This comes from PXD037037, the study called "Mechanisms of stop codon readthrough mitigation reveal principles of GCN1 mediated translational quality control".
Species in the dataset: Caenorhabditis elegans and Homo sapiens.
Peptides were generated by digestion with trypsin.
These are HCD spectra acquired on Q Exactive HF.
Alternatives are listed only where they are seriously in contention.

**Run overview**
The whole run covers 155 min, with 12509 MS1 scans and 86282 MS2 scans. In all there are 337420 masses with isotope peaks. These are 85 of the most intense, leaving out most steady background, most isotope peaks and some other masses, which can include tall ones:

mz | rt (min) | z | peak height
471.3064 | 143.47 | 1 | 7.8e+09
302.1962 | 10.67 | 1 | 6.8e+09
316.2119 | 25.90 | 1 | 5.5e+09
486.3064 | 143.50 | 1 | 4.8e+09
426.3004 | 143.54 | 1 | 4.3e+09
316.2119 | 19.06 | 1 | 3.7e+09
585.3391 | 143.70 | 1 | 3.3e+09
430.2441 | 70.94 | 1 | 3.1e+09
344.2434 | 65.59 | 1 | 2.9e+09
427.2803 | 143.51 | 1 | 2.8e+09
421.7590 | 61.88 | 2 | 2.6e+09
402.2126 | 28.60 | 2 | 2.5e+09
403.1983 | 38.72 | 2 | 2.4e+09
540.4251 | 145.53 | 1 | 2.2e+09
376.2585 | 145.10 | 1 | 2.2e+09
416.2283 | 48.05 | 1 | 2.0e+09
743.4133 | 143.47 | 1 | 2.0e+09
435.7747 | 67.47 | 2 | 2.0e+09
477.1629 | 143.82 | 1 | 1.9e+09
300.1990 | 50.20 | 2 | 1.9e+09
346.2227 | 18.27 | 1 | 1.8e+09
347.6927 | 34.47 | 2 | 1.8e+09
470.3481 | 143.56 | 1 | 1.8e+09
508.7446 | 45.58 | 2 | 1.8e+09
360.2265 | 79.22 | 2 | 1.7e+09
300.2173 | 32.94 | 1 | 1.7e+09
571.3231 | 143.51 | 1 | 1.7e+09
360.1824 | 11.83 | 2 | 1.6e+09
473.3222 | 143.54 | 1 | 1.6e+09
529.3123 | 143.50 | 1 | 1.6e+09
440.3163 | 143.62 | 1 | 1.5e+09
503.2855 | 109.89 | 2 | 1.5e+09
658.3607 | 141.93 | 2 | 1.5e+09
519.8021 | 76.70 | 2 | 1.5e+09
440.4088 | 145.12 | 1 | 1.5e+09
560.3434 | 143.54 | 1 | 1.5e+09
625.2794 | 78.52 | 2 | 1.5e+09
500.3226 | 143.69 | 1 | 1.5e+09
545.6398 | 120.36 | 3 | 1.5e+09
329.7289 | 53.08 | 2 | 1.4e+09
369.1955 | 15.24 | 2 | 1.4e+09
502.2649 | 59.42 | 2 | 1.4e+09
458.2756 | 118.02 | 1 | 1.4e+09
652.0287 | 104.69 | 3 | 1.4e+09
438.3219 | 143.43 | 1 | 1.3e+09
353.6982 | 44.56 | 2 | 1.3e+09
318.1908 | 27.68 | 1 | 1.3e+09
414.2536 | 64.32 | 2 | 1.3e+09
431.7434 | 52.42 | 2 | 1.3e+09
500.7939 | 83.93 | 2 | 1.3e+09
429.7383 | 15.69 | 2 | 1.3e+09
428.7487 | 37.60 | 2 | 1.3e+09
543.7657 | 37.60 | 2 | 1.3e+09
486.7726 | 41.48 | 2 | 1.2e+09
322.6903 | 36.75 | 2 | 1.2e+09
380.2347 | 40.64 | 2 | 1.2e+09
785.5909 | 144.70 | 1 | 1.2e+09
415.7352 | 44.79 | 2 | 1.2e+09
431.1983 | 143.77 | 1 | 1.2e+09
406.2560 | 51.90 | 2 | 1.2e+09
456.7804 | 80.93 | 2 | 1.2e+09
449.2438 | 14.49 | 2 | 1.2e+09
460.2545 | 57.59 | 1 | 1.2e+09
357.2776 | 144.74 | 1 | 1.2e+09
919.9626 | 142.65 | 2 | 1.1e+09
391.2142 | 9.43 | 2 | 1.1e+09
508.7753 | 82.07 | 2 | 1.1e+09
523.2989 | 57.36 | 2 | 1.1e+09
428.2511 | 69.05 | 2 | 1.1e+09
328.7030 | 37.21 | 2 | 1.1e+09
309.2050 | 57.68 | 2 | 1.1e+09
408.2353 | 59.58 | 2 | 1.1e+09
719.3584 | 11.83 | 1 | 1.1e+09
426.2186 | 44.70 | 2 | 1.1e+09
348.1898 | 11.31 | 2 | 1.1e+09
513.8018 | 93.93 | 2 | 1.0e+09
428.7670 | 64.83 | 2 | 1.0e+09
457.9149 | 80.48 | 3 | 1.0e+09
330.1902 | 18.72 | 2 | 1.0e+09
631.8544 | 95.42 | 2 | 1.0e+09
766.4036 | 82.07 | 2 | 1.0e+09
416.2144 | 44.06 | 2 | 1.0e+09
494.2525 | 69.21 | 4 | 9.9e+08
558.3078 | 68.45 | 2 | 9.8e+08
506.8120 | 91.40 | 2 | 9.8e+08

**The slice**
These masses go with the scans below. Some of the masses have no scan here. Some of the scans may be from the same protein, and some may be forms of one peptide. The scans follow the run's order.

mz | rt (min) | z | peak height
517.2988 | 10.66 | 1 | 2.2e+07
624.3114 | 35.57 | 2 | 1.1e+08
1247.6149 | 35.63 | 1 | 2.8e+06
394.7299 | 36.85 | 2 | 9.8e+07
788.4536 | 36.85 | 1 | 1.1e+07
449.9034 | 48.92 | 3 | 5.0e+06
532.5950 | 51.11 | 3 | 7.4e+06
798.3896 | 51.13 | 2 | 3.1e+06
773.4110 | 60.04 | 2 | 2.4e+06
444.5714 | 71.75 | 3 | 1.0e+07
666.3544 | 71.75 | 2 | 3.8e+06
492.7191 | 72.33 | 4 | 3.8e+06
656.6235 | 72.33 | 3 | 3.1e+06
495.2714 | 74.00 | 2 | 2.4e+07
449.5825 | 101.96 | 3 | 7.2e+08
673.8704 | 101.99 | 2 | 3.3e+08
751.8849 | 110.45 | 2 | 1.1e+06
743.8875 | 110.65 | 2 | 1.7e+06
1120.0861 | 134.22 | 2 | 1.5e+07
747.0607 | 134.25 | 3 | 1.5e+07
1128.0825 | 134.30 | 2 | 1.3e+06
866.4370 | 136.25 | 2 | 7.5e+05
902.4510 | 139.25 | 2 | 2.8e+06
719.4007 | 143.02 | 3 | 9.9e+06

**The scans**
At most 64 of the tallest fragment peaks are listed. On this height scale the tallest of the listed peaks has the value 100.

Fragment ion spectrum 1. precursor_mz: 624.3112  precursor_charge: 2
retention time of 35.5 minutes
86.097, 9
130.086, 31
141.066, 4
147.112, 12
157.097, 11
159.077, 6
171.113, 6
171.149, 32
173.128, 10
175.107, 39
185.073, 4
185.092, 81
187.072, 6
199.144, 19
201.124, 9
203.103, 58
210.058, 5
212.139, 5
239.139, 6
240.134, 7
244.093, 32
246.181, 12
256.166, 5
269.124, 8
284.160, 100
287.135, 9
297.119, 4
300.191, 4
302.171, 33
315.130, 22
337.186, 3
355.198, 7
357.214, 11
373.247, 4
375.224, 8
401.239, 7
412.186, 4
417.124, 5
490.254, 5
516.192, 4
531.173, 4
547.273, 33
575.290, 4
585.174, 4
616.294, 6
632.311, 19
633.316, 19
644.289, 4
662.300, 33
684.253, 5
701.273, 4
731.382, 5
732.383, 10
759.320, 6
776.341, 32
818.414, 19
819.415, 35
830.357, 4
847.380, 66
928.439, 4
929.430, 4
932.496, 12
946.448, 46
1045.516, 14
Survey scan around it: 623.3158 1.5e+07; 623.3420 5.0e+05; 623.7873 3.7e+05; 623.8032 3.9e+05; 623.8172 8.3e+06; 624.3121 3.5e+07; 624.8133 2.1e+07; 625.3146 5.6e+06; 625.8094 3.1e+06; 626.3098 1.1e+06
Assigned peaks: y1-NH3 (130.086), y1 (147.112), int. VA (171.113), int. VV-CO (171.149), int. TV-CO (173.128), a2 (175.107), b2-H2O (185.092), int. VV (199.144), int. TV (201.124), b2 (203.103), y2 (246.181), b3-H2O (284.160), int. TVV (300.191), b3 (302.171), y3-H2O (357.214), a4 (373.247), y3 (375.224), b4 (401.239), int. N(deam)GDE (417.124), y4 (490.254), y5 (547.273), y6-H2O (644.289), y6 (662.300), y7-NH3 (759.320), y7 (776.341), y8-NH3 (830.357), y8 (847.380), y9-H2O (928.439), y9-NH3 (929.430), y9 (946.448), y10 (1045.516)
Assignment: TTVVANN(deam)GDEVK
Probability: 99%

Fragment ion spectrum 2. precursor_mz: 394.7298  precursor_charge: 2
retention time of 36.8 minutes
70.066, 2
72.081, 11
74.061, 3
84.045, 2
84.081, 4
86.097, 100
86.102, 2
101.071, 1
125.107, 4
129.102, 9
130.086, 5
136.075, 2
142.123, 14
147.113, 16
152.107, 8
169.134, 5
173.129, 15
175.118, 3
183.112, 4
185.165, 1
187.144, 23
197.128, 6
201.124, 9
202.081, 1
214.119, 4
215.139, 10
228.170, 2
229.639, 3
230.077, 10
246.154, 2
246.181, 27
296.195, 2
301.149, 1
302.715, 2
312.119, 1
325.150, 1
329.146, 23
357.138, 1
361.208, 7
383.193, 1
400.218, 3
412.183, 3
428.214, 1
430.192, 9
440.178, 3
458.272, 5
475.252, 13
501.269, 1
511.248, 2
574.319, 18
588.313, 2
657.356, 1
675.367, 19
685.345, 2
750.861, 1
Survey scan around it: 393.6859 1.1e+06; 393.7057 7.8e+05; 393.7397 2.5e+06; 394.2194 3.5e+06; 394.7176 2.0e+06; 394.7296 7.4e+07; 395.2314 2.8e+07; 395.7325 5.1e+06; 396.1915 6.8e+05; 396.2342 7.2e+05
Assigned peaks: V immonium (72.081), T immonium (74.061), K-NH3 immonium (84.081), L/I immonium (86.097), y1-H2O (129.102), y1-NH3 (130.086), y1 (147.113), int. TV-CO (173.129), int. TV-H2O (183.112), a2 (187.144), b2-H2O (197.128), int. TV (201.124), int. ND-CO (202.081), int. VN (214.119), b2 (215.139), y2-H2O (228.170), int. ND (230.077), y2 (246.181), b3-H2O (296.195), int. VND (329.146), y3 (361.208), int. VNDV (428.214), int. TVND (430.192), y4 (475.252), y5 (574.319), y6-H2O (657.356), y6 (675.367)
Assignment: LTVNDVK
Probability: 99%

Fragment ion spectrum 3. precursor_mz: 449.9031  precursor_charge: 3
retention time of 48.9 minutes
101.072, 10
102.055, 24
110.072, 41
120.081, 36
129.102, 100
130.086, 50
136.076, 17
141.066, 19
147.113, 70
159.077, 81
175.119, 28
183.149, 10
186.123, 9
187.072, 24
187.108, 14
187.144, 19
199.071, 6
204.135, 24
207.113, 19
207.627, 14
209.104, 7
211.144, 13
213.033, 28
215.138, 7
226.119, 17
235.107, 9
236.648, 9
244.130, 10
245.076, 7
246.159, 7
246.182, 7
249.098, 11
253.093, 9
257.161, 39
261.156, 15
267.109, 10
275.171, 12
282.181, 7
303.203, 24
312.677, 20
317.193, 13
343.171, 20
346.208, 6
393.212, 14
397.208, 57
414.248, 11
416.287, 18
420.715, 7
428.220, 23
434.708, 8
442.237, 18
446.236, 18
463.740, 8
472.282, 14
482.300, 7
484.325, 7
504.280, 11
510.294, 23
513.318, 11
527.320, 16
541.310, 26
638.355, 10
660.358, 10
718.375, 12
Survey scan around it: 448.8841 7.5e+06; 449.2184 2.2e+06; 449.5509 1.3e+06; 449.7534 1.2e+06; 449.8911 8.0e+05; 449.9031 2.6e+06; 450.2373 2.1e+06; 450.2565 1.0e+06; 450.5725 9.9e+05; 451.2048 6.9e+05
Assigned peaks: E immonium (102.055), y1-H2O (129.102), y1-NH3 (130.086), y1 (147.113), a2 (159.077), b2 (187.072), y2 (246.182), y3 (303.203), b3 (343.171), a4 (414.248), y4 (416.287), b4 (442.237), a5 (513.318), y5-H2O (527.320), b5 (541.310), y6 (660.358)
Assignment: ADRVVM(ox)DEIGVK
Probability: 99%
Looks chimeric with: DASFAHDVGTAAGK, 3+, precursor 449.55. Ions: y2 (204.135), y3 (275.171), y4 (346.208), y6 (504.280), y8 (718.375)

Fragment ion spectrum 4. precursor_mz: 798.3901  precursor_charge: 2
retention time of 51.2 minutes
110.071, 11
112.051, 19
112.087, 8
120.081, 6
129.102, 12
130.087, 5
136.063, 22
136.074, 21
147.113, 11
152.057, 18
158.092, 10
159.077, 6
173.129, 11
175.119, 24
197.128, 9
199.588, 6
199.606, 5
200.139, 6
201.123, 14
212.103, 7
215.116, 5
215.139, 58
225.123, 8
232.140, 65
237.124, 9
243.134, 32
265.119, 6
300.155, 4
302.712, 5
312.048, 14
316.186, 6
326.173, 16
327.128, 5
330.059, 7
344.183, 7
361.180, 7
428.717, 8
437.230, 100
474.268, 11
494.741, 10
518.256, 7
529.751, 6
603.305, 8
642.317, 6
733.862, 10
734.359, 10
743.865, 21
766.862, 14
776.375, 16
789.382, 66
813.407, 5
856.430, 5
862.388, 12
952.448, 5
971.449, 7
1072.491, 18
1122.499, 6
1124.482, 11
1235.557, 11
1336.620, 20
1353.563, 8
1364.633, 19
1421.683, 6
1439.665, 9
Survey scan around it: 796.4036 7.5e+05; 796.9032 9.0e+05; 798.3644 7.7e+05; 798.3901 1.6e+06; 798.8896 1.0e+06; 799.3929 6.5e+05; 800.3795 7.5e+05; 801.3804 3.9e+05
Assigned peaks: R-NH3 immonium (112.087), Y immonium (136.074), y1-NH3 (158.092), y1 (175.119), y2-NH3 (215.116), a2 (215.139), b2-H2O (225.123), y2 (232.140), int. TY-CO (237.124), b2 (243.134), int. TY (265.119), int. IEG (300.155), a3 (316.186), b3-H2O (326.173), b3 (344.183), y3 (361.180), y7-NH3 2+ (428.717), y7 2+ (437.230), y4 (474.268), y8 2+ (494.741), y5 (603.305), y12 2+ (733.862), y12 2+ isotope (734.359), precursor-H2O 2+ (789.382), y7-NH3 (856.430), y8-NH3 (971.449), y9-NH3 (1072.491), b9 (1122.499), y10-NH3 (1235.557), y11-NH3 (1336.620), b11 (1364.633), b12 (1421.683)
Assignment: ELTYTDNREIEGR
Probability: 99%

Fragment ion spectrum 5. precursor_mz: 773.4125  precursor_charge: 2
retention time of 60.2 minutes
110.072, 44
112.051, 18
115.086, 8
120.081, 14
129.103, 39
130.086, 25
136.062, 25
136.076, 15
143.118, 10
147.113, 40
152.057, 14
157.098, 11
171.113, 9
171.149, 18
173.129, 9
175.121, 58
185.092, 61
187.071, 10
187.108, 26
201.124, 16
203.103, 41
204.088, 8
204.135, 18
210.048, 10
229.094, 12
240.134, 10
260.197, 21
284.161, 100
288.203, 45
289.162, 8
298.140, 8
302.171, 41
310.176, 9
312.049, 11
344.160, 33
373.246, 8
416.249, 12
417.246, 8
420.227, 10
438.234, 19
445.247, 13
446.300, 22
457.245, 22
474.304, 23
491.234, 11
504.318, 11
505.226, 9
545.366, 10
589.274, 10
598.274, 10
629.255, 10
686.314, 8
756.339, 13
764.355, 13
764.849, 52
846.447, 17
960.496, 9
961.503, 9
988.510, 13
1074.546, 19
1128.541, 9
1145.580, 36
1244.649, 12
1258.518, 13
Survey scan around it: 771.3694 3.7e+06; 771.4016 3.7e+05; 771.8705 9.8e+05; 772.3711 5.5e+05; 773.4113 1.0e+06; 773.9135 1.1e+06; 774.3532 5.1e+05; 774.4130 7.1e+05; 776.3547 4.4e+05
Against scan 1, the neutral mass is about 298.20 Da heavier. Recurring here: scan 1's b2, b3 and y1. Moved by the same mass: that scan's y6 to 960.496 (y8 here), y7 to 1074.546 (y9 here), y8 to 1145.580 (y10 here), y9 to 1244.649 (y11 here).
Assigned peaks: y1-H2O (129.103), y1-NH3 (130.086), y1 (147.113), b2-H2O (185.092), b2 (203.103), y2 (260.197), b3-H2O (284.161), b3 (302.171), y3 (446.300), y4 (545.366), y8 (960.496), y8 isotope (961.503), y9 (1074.546), y10 (1145.580), y11 (1244.649)
Assignment: TTVVANNGDEVK(cm)IK
Probability: 75%
Lower-ranked matches: something unlisted (25%)

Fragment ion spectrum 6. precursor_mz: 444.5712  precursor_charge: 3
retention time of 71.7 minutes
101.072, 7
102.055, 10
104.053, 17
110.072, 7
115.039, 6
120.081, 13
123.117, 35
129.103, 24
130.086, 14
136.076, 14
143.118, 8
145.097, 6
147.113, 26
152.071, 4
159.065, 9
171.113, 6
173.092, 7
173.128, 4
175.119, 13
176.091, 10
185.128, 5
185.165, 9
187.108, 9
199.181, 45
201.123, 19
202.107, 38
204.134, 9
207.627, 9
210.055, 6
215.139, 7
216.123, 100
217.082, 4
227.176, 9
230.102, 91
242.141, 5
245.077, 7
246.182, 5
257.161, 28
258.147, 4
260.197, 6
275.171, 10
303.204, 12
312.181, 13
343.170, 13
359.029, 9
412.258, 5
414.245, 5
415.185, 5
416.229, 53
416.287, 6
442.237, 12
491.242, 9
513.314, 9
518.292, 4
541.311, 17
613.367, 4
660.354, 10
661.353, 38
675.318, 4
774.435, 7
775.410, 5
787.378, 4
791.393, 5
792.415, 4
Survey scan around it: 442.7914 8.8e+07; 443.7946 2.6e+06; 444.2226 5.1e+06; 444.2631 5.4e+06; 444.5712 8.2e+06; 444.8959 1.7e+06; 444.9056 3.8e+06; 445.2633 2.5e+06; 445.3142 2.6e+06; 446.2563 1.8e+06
Compared with scan 3, this peptide measures about 16.00 Da lighter. Shared peaks include that scan's b3, b4, b5, y1, y2, y3, y4 and y6.
Assigned peaks: E immonium (102.055), M immonium (104.053), y1-H2O (129.103), y1-NH3 (130.086), y1 (147.113), y2 (246.182), y3 (303.204), b3 (343.170), a4 (414.245), y4 (416.287), b4 (442.237), a5 (513.314), b5 (541.311), y6 (660.354), b7 (787.378), y7 (791.393)
Assignment: ADRVVMDEIGVK
Probability: 99%

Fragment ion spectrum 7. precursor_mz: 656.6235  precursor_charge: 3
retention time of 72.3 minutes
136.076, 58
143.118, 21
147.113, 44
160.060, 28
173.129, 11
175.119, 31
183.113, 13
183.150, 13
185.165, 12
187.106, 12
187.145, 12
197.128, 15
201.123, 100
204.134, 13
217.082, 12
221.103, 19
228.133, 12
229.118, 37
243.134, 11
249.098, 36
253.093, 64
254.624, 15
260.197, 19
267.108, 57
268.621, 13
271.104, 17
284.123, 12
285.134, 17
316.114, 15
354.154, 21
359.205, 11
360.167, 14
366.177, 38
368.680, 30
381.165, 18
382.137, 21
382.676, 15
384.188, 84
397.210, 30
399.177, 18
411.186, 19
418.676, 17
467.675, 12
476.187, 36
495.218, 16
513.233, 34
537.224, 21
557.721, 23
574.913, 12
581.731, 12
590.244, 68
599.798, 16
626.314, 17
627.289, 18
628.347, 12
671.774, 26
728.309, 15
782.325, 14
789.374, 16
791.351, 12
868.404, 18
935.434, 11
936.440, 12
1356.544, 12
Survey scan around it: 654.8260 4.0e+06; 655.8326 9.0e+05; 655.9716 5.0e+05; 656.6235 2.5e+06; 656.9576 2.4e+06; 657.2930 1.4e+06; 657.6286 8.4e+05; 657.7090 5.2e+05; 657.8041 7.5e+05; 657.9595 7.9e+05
Assigned peaks: Y immonium (136.076), a2 (201.123), b2 (229.118), b3 (366.177), int. EHD (382.137), b6 2+ (382.676), y3 (384.188), int. HFN (399.177), b7 2+ (411.186), y4-H2O (495.218), y4 (513.233), b10-NH3 2+ (581.731), b10 2+ (590.244), y5 (626.314), b5 (627.289), b11 2+ (671.774), b12 2+ (728.309), y6 (789.374)
Assignment: VEHFNHGNEDYLEHDI
Probability: 99%

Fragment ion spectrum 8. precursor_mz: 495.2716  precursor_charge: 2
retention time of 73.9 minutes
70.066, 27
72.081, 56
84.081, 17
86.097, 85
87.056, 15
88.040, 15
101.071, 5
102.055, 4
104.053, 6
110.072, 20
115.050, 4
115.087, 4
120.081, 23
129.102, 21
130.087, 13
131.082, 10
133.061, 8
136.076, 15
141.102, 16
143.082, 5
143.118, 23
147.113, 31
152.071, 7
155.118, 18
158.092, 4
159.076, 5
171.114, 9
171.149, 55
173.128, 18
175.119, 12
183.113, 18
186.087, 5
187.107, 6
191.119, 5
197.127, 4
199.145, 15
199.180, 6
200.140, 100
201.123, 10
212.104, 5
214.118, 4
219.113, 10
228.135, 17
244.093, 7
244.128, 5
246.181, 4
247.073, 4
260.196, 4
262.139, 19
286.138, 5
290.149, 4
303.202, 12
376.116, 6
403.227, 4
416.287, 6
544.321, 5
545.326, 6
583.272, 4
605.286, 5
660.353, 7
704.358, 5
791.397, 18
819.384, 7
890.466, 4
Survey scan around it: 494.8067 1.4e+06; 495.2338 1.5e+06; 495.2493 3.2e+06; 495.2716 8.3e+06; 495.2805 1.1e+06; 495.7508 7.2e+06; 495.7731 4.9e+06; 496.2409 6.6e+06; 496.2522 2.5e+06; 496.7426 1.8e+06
Relative to scan 6, this peptide measures about 342.16 Da lighter. Shared peaks include that scan's y1, y2, y3, y4, y6 and y7. Shifted by that mass: scan 6's b5 to 199.145 (b2 here).
Assigned peaks: V immonium (72.081), K-NH3 immonium (84.081), L/I immonium (86.097), D immonium (88.040), E immonium (102.055), M immonium (104.053), y1-H2O (129.102), y1-NH3 (130.087), y1 (147.113), a2 (171.149), b2 (199.145), y2 (246.181), y3 (303.202), int. MDE (376.116), y4 (416.287), y5 (545.326), y6 (660.353), y7 (791.397), y8 (890.466)
Assignment: VVMDEIGVK
Probability: 99%

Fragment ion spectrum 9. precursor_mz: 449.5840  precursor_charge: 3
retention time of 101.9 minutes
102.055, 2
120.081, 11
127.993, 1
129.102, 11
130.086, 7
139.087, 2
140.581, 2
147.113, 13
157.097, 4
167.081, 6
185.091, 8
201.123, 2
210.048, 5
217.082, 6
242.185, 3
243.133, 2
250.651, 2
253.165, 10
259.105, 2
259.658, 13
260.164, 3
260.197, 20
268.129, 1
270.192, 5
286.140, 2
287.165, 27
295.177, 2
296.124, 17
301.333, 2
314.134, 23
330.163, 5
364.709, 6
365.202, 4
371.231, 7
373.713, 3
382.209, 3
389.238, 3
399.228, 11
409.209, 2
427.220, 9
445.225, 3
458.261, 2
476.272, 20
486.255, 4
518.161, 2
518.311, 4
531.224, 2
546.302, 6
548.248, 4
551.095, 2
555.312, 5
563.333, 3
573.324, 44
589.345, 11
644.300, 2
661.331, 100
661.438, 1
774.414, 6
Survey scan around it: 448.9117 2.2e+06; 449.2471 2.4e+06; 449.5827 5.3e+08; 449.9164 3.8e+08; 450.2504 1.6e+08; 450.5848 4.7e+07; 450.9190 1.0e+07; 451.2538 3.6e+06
Assigned peaks: E immonium (102.055), F immonium (120.081), y1-H2O (129.102), y1-NH3 (130.086), y1 (147.113), int. PS-CO (157.097), int. PS-H2O (167.081), int. PS (185.091), int. SE (217.082), y2-H2O (242.185), int. EL (243.133), b2-NH3 (253.165), y2 (260.197), b2 (270.192), y5 2+ (287.165), int. PSE-H2O (296.124), int. PSE (314.134), int. SEL (330.163), y3-H2O (371.231), b3-NH3 (382.209), y3 (389.238), int. LPSE (427.220), y4-H2O (458.261), y4 (476.272), a4 (518.311), b4 (546.302), int. REFD (548.248), y5-H2O (555.312), y5 (573.324), b5-NH3 (644.300), b5 (661.331), b6 (774.414)
Assignment: LREFDLPSELK
Probability: 99%

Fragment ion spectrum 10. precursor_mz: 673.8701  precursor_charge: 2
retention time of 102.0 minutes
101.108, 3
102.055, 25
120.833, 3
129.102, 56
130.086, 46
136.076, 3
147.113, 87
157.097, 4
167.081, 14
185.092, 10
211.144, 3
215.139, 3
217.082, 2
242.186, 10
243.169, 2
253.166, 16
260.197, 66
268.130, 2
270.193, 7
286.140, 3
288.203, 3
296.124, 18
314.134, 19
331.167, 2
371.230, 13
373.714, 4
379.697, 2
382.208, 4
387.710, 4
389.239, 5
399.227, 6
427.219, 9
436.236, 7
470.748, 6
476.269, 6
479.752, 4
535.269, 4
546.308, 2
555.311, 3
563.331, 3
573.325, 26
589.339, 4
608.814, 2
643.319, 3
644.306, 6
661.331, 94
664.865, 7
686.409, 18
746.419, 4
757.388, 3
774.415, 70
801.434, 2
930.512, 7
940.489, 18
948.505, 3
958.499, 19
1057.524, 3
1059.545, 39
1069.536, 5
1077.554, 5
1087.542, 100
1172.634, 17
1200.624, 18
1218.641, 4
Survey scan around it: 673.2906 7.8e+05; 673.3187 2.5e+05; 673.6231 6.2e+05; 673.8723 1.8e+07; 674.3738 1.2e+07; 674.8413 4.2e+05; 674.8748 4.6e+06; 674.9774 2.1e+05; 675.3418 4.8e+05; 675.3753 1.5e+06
The same neutral mass as scan 9, in a different charge state and at about the same time. The peaks in common include scan 9's b4, b5, b6, y1, y2, y3, y4 and y5.
Assigned peaks: K immonium (101.108), E immonium (102.055), y1-H2O (129.102), y1-NH3 (130.086), y1 (147.113), int. PS-CO (157.097), int. PS-H2O (167.081), int. PS (185.092), int. LP (211.144), int. SE (217.082), y2-H2O (242.186), y2-NH3 (243.169), b2-NH3 (253.166), y2 (260.197), b2 (270.193), int. PSE-H2O (296.124), int. PSE (314.134), b5 2+ (331.167), y3-H2O (371.230), b3-NH3 (382.208), b6 2+ (387.710), y3 (389.239), int. LPSE (427.219), b7 2+ (436.236), b8-H2O 2+ (470.748), y4 (476.269), b8 2+ (479.752), b9-H2O 2+ (535.269), b4 (546.308), y5-H2O (555.311), y5 (573.325), y10-NH3 2+ (608.814), b5-H2O (643.319), b5-NH3 (644.306), b5 (661.331), precursor-H2O 2+ (664.865), y6 (686.409), a6 (746.419), b6-NH3 (757.388), b6 (774.415), y7 (801.434), b8-H2O (940.489), y8 (948.505), b8 (958.499), y9-H2O (1059.545), b9-H2O (1069.536), y9 (1077.554), b9 (1087.542), a10 (1172.634), b10 (1200.624)
Assignment: LREFDLPSELK
Probability: 99%

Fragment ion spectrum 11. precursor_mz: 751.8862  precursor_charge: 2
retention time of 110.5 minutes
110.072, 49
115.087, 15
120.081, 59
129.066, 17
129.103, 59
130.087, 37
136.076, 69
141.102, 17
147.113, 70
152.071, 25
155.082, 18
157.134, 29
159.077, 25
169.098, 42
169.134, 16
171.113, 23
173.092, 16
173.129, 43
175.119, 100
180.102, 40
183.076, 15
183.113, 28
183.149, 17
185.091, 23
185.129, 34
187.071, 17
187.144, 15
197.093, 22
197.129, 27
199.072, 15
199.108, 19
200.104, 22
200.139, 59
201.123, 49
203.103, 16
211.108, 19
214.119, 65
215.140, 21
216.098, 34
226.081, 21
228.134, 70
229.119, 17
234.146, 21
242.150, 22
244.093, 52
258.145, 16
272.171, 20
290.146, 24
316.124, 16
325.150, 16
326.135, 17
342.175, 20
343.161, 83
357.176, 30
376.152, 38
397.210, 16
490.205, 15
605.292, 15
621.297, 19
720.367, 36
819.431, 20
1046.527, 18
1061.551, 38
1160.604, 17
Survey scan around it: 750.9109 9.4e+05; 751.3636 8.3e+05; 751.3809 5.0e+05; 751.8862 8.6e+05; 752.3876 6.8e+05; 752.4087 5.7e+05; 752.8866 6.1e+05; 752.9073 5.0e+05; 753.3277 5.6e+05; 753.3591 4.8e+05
Assigned peaks: y1 (175.119), b2-NH3 (197.093), b2 (214.119), y2 (290.146), b3-H2O (325.150), b3-NH3 (326.135), int. VNQ (342.175), b3 (343.161), y3-H2O (490.205), y4 (621.297), y5 (720.367), y6 (819.431), y9 (1160.604)
Assignment: VNEVNQVVLW(diox)DR
Probability: 90%

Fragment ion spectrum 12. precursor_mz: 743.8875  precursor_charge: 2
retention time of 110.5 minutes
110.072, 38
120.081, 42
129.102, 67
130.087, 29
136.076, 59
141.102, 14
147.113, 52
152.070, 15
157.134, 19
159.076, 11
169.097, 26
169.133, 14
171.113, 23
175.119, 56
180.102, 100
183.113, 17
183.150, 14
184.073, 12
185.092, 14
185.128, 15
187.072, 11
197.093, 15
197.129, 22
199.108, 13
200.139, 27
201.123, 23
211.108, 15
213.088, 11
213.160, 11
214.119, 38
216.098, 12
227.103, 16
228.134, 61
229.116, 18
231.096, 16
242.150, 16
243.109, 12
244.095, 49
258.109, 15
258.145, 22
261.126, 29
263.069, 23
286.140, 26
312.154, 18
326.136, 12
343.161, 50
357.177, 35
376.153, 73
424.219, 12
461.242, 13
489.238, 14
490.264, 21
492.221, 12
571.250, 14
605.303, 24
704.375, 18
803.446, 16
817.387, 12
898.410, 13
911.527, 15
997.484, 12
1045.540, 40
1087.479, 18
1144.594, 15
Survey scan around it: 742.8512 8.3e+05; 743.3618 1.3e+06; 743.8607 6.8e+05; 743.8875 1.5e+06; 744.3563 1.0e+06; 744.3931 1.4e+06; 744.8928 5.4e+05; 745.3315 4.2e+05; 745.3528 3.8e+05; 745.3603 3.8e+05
Compared with scan 11, this peptide measures about 16.00 Da lighter. The peaks in common include that scan's b2, b3 and y1. Moved by the same mass: scan 11's y4 to 605.303, y5 to 704.375, y6 to 803.446, y9 to 1144.594.
Assigned peaks: y1 (175.119), b2-NH3 (197.093), b2 (214.119), b3-NH3 (326.136), b3 (343.161), b4-H2O (424.219), y3 (492.221), y4 (605.303), y5 (704.375), y6 (803.446), y8 (1045.540), y9 (1144.594)
Assignment: VNEVNQVVLW(ox)DR
Probability: 75%
Lower-ranked matches: something unlisted (25%)

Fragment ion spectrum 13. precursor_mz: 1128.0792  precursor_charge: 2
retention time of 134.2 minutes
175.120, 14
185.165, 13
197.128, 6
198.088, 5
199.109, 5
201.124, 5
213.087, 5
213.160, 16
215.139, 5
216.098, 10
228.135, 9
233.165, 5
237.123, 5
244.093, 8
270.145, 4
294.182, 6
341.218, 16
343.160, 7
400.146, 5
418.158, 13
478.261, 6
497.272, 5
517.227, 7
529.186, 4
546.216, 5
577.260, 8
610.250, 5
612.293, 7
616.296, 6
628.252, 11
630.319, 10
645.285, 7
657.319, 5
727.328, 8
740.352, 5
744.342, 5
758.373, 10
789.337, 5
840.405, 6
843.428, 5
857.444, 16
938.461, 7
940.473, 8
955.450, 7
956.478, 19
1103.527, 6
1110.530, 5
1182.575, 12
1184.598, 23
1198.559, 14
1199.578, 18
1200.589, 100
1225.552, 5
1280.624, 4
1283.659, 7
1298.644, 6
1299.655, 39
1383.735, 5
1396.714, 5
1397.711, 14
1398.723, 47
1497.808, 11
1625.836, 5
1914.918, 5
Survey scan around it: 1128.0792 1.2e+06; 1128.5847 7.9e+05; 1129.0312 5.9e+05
Assigned peaks: y1 (175.120), a2 (185.165), int. VP (197.128), int. QS-H2O (198.088), b2 (213.160), int. QS (216.098), int. VQ (228.135), int. DQ (244.093), b3 (341.218), int. DQV (343.160), int. QSSD (418.158), y4 (478.261), b5-H2O (497.272), b6-H2O (612.293), b6 (630.319), b7-H2O (740.352), b7 (758.373), b8-NH3 (840.405), y7 (843.428), b8 (857.444), y8-H2O (938.461), y8 (956.478), y9 (1103.527), y10-H2O (1182.575), y10 (1200.589), y11 (1299.655), y12 (1398.723), y13 (1497.808), y14 (1625.836), y17 (1914.918)
Assignment: LVQSSDQVVVPFP(ox)TTYTTTR
Probability: 70%
Lower-ranked matches: something unlisted (30%)

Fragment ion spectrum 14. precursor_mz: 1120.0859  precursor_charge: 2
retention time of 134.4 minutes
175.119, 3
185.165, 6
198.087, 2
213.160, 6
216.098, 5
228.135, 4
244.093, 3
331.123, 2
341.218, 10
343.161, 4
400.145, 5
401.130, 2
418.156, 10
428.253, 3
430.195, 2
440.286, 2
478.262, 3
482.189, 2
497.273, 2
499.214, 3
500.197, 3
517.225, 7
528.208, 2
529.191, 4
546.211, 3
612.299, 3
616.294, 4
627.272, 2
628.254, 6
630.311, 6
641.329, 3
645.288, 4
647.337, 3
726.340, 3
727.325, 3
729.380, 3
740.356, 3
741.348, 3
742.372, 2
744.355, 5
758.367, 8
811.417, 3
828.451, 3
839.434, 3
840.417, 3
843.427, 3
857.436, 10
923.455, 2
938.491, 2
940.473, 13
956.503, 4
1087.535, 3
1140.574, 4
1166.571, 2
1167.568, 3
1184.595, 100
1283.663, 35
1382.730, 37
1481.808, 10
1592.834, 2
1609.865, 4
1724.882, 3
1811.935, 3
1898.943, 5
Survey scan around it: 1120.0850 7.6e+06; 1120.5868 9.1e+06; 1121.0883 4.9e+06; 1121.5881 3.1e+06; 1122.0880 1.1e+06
Assigned peaks: y1 (175.119), a2 (185.165), int. QS-H2O (198.087), b2 (213.160), int. QS (216.098), int. VQ (228.135), int. DQ (244.093), int. SDQ (331.123), b3 (341.218), int. DQV (343.161), int. QSSD (418.156), b4 (428.253), int. SDQV (430.195), y4 (478.262), b5-H2O (497.273), b6-H2O (612.299), b6 (630.311), y5 (641.329), b7-H2O (740.356), b7-NH3 (741.348), y6 (742.372), b7 (758.367), b8-H2O (839.434), b8-NH3 (840.417), y7 (843.427), b8 (857.436), y8-NH3 (923.455), b9-H2O (938.491), y8 (940.473), b9 (956.503), y9 (1087.535), y10-H2O (1166.571), y10-NH3 (1167.568), y10 (1184.595), y11 (1283.663), y12 (1382.730), y13 (1481.808), y14-NH3 (1592.834), y14 (1609.865), y15 (1724.882), y16 (1811.935), y17 (1898.943)
Assignment: LVQSSDQVVVPFPTTYTTTR
Probability: 99%

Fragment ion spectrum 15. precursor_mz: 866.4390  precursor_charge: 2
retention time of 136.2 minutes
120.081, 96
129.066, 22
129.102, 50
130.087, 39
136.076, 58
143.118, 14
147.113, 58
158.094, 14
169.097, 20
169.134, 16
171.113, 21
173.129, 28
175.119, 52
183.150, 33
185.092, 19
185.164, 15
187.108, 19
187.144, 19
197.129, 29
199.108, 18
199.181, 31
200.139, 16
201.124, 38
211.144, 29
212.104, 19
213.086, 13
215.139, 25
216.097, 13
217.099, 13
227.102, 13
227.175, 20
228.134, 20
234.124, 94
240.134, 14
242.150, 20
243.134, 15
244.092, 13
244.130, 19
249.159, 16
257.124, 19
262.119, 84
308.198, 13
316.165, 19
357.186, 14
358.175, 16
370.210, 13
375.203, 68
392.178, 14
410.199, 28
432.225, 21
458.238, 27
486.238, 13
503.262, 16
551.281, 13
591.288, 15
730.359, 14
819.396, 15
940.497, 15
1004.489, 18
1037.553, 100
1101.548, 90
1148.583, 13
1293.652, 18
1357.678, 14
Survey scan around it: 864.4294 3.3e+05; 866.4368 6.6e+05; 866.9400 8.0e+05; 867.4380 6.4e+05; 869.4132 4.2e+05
Assigned peaks: F immonium (120.081), y1-H2O (129.102), y1-NH3 (130.087), y1 (147.113), a2 (234.124), int. LGA (242.150), int. GAQ (257.124), b2 (262.119), int. PPI (308.198), b3-NH3 (358.175), int. LGAQ (370.210), b3 (375.203), b4 (432.225), b5-NH3 (486.238), b5 (503.262), y9 2+ (551.281), y6-CH4SO (730.359), y8-CH4SO (940.497), y8 (1004.489), y9-CH4SO (1037.553), y9 (1101.548), y12 (1357.678)
Assignment: NFLGAQPPIM(ox)IEEEK
Probability: 99%

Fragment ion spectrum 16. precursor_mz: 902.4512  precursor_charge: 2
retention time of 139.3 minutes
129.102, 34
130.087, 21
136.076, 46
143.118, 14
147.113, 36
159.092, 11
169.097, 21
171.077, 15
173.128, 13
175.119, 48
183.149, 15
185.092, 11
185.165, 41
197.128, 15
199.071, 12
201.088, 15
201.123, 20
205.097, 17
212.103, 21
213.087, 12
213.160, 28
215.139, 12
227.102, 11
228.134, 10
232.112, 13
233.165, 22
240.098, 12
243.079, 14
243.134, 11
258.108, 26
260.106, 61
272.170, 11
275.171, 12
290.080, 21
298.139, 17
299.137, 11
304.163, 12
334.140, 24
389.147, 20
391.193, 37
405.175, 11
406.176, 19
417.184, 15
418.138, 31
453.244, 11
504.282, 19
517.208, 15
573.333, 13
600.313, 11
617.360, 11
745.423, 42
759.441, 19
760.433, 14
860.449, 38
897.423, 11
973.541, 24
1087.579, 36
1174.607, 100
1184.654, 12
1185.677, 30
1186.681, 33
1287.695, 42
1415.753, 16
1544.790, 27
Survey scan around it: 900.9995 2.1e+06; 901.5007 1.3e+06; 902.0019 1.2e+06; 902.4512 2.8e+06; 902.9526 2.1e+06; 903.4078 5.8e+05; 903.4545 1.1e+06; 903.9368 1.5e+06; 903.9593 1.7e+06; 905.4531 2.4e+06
Assigned peaks: y1 (175.119), a2 (232.112), b2 (260.106), y2 (304.163), b3 (389.147), y3 (391.193), int. C(cam)EQ (418.138), y4 (504.282), b4 (517.208), y5 (617.360), y6 (745.423), y7 (860.449), y8 (973.541), y9 (1087.579), y10 (1174.607), y11 (1287.695), y12 (1415.753), y13 (1544.790)
Assignment: VC(cam)EQLSNIDQLLSER
Probability: 99%

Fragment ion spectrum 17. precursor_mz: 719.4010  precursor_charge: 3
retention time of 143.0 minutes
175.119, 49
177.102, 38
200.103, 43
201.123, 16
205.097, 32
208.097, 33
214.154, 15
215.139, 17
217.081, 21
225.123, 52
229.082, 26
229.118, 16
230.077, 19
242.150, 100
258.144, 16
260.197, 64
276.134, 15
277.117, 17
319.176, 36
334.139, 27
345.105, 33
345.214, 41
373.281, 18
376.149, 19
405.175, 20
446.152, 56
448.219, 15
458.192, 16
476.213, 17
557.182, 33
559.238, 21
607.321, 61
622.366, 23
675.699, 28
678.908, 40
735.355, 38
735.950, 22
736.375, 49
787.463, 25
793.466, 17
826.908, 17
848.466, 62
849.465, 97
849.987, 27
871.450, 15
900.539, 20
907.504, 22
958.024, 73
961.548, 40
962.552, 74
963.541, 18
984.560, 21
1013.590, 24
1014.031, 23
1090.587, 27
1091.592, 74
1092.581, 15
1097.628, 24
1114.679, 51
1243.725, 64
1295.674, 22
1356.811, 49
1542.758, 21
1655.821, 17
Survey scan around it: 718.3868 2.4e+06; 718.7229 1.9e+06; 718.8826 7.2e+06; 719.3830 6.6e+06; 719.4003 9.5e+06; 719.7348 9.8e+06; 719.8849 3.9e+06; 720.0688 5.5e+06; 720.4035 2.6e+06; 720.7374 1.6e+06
Assigned peaks: a2 (214.154), b2-NH3 (225.123), b2 (242.150), y2 (260.197), int. DND (345.105), y3 (373.281), int. TDND (446.152), y10 2+ (622.366), y11 2+ (678.908), y6 (787.463), y14 2+ (849.987), y15 2+ (907.504), y16 2+ (958.024), y9 (1114.679), y10 (1243.725), y11 (1356.811)
Assignment: IQTDNDLLETLIREEILK
Probability: 99%

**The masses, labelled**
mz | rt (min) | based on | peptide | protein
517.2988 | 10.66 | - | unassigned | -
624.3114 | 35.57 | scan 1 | TTVVANN(deam)GDEVK | ule-5
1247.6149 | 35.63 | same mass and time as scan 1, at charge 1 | TTVVANN(deam)GDEVK | ule-5
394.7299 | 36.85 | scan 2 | LTVNDVK | spcs-3
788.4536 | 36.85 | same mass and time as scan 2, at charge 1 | LTVNDVK | spcs-3
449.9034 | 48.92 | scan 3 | ADRVVM(ox)DEIGVK | spcs-3
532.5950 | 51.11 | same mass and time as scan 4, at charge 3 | ELTYTDNREIEGR | exc-4
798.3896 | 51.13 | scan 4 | ELTYTDNREIEGR | exc-4
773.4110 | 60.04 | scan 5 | TTVVANNGDEVK(cm)IK (uncertain) | ule-5, if the peptide is right
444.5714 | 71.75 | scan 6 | ADRVVMDEIGVK | spcs-3
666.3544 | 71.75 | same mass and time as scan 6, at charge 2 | ADRVVMDEIGVK | spcs-3
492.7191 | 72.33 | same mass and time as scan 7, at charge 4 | VEHFNHGNEDYLEHDI | twk-18
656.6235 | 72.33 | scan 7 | VEHFNHGNEDYLEHDI | twk-18
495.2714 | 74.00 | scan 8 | VVMDEIGVK | spcs-3
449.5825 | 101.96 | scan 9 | LREFDLPSELK | ule-5
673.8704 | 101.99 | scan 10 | LREFDLPSELK | ule-5
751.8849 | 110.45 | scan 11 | VNEVNQVVLW(diox)DR | spcs-3
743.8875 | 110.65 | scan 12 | VNEVNQVVLW(ox)DR (uncertain) | spcs-3, if the peptide is right
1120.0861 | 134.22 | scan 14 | LVQSSDQVVVPFPTTYTTTR | spcs-3
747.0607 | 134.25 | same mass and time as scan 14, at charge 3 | LVQSSDQVVVPFPTTYTTTR | spcs-3
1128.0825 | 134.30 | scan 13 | LVQSSDQVVVPFP(ox)TTYTTTR (uncertain) | spcs-3, if the peptide is right
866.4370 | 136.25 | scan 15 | NFLGAQPPIM(ox)IEEEK | exc-4
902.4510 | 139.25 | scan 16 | VC(cam)EQLSNIDQLLSER | exc-4
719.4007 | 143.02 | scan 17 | IQTDNDLLETLIREEILK | twk-18

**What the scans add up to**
- Scans 1, 9 and 10: 2 peptides of Uterine Lumin Expressed/locailized (ule-5, Q9XWT3). These scans cover residues 73-83 and 154-165 of its 181 residues. Scan 5 may belong here too.
- Scans 2, 3, 6, 8, 11 and 14: 5 peptides of Signal peptidase complex subunit 3 (spcs-3, P34525). These scans cover residues 41-47, 97-108, 113-124 and 159-178 of its 180 residues. Scans 12 and 13 may belong here too.
- Scans 4, 15 and 16: 3 peptides of Chloride intracellular channel exc-4 (exc-4, Q8WQA4). These scans cover residues 72-99 and 163-177 of its 290 residues.
- Scans 7 and 17: 2 peptides of TWiK family of potassium channels protein 18 (twk-18, Q18120). These scans cover residues 391-408 and 446-461 of its 461 residues.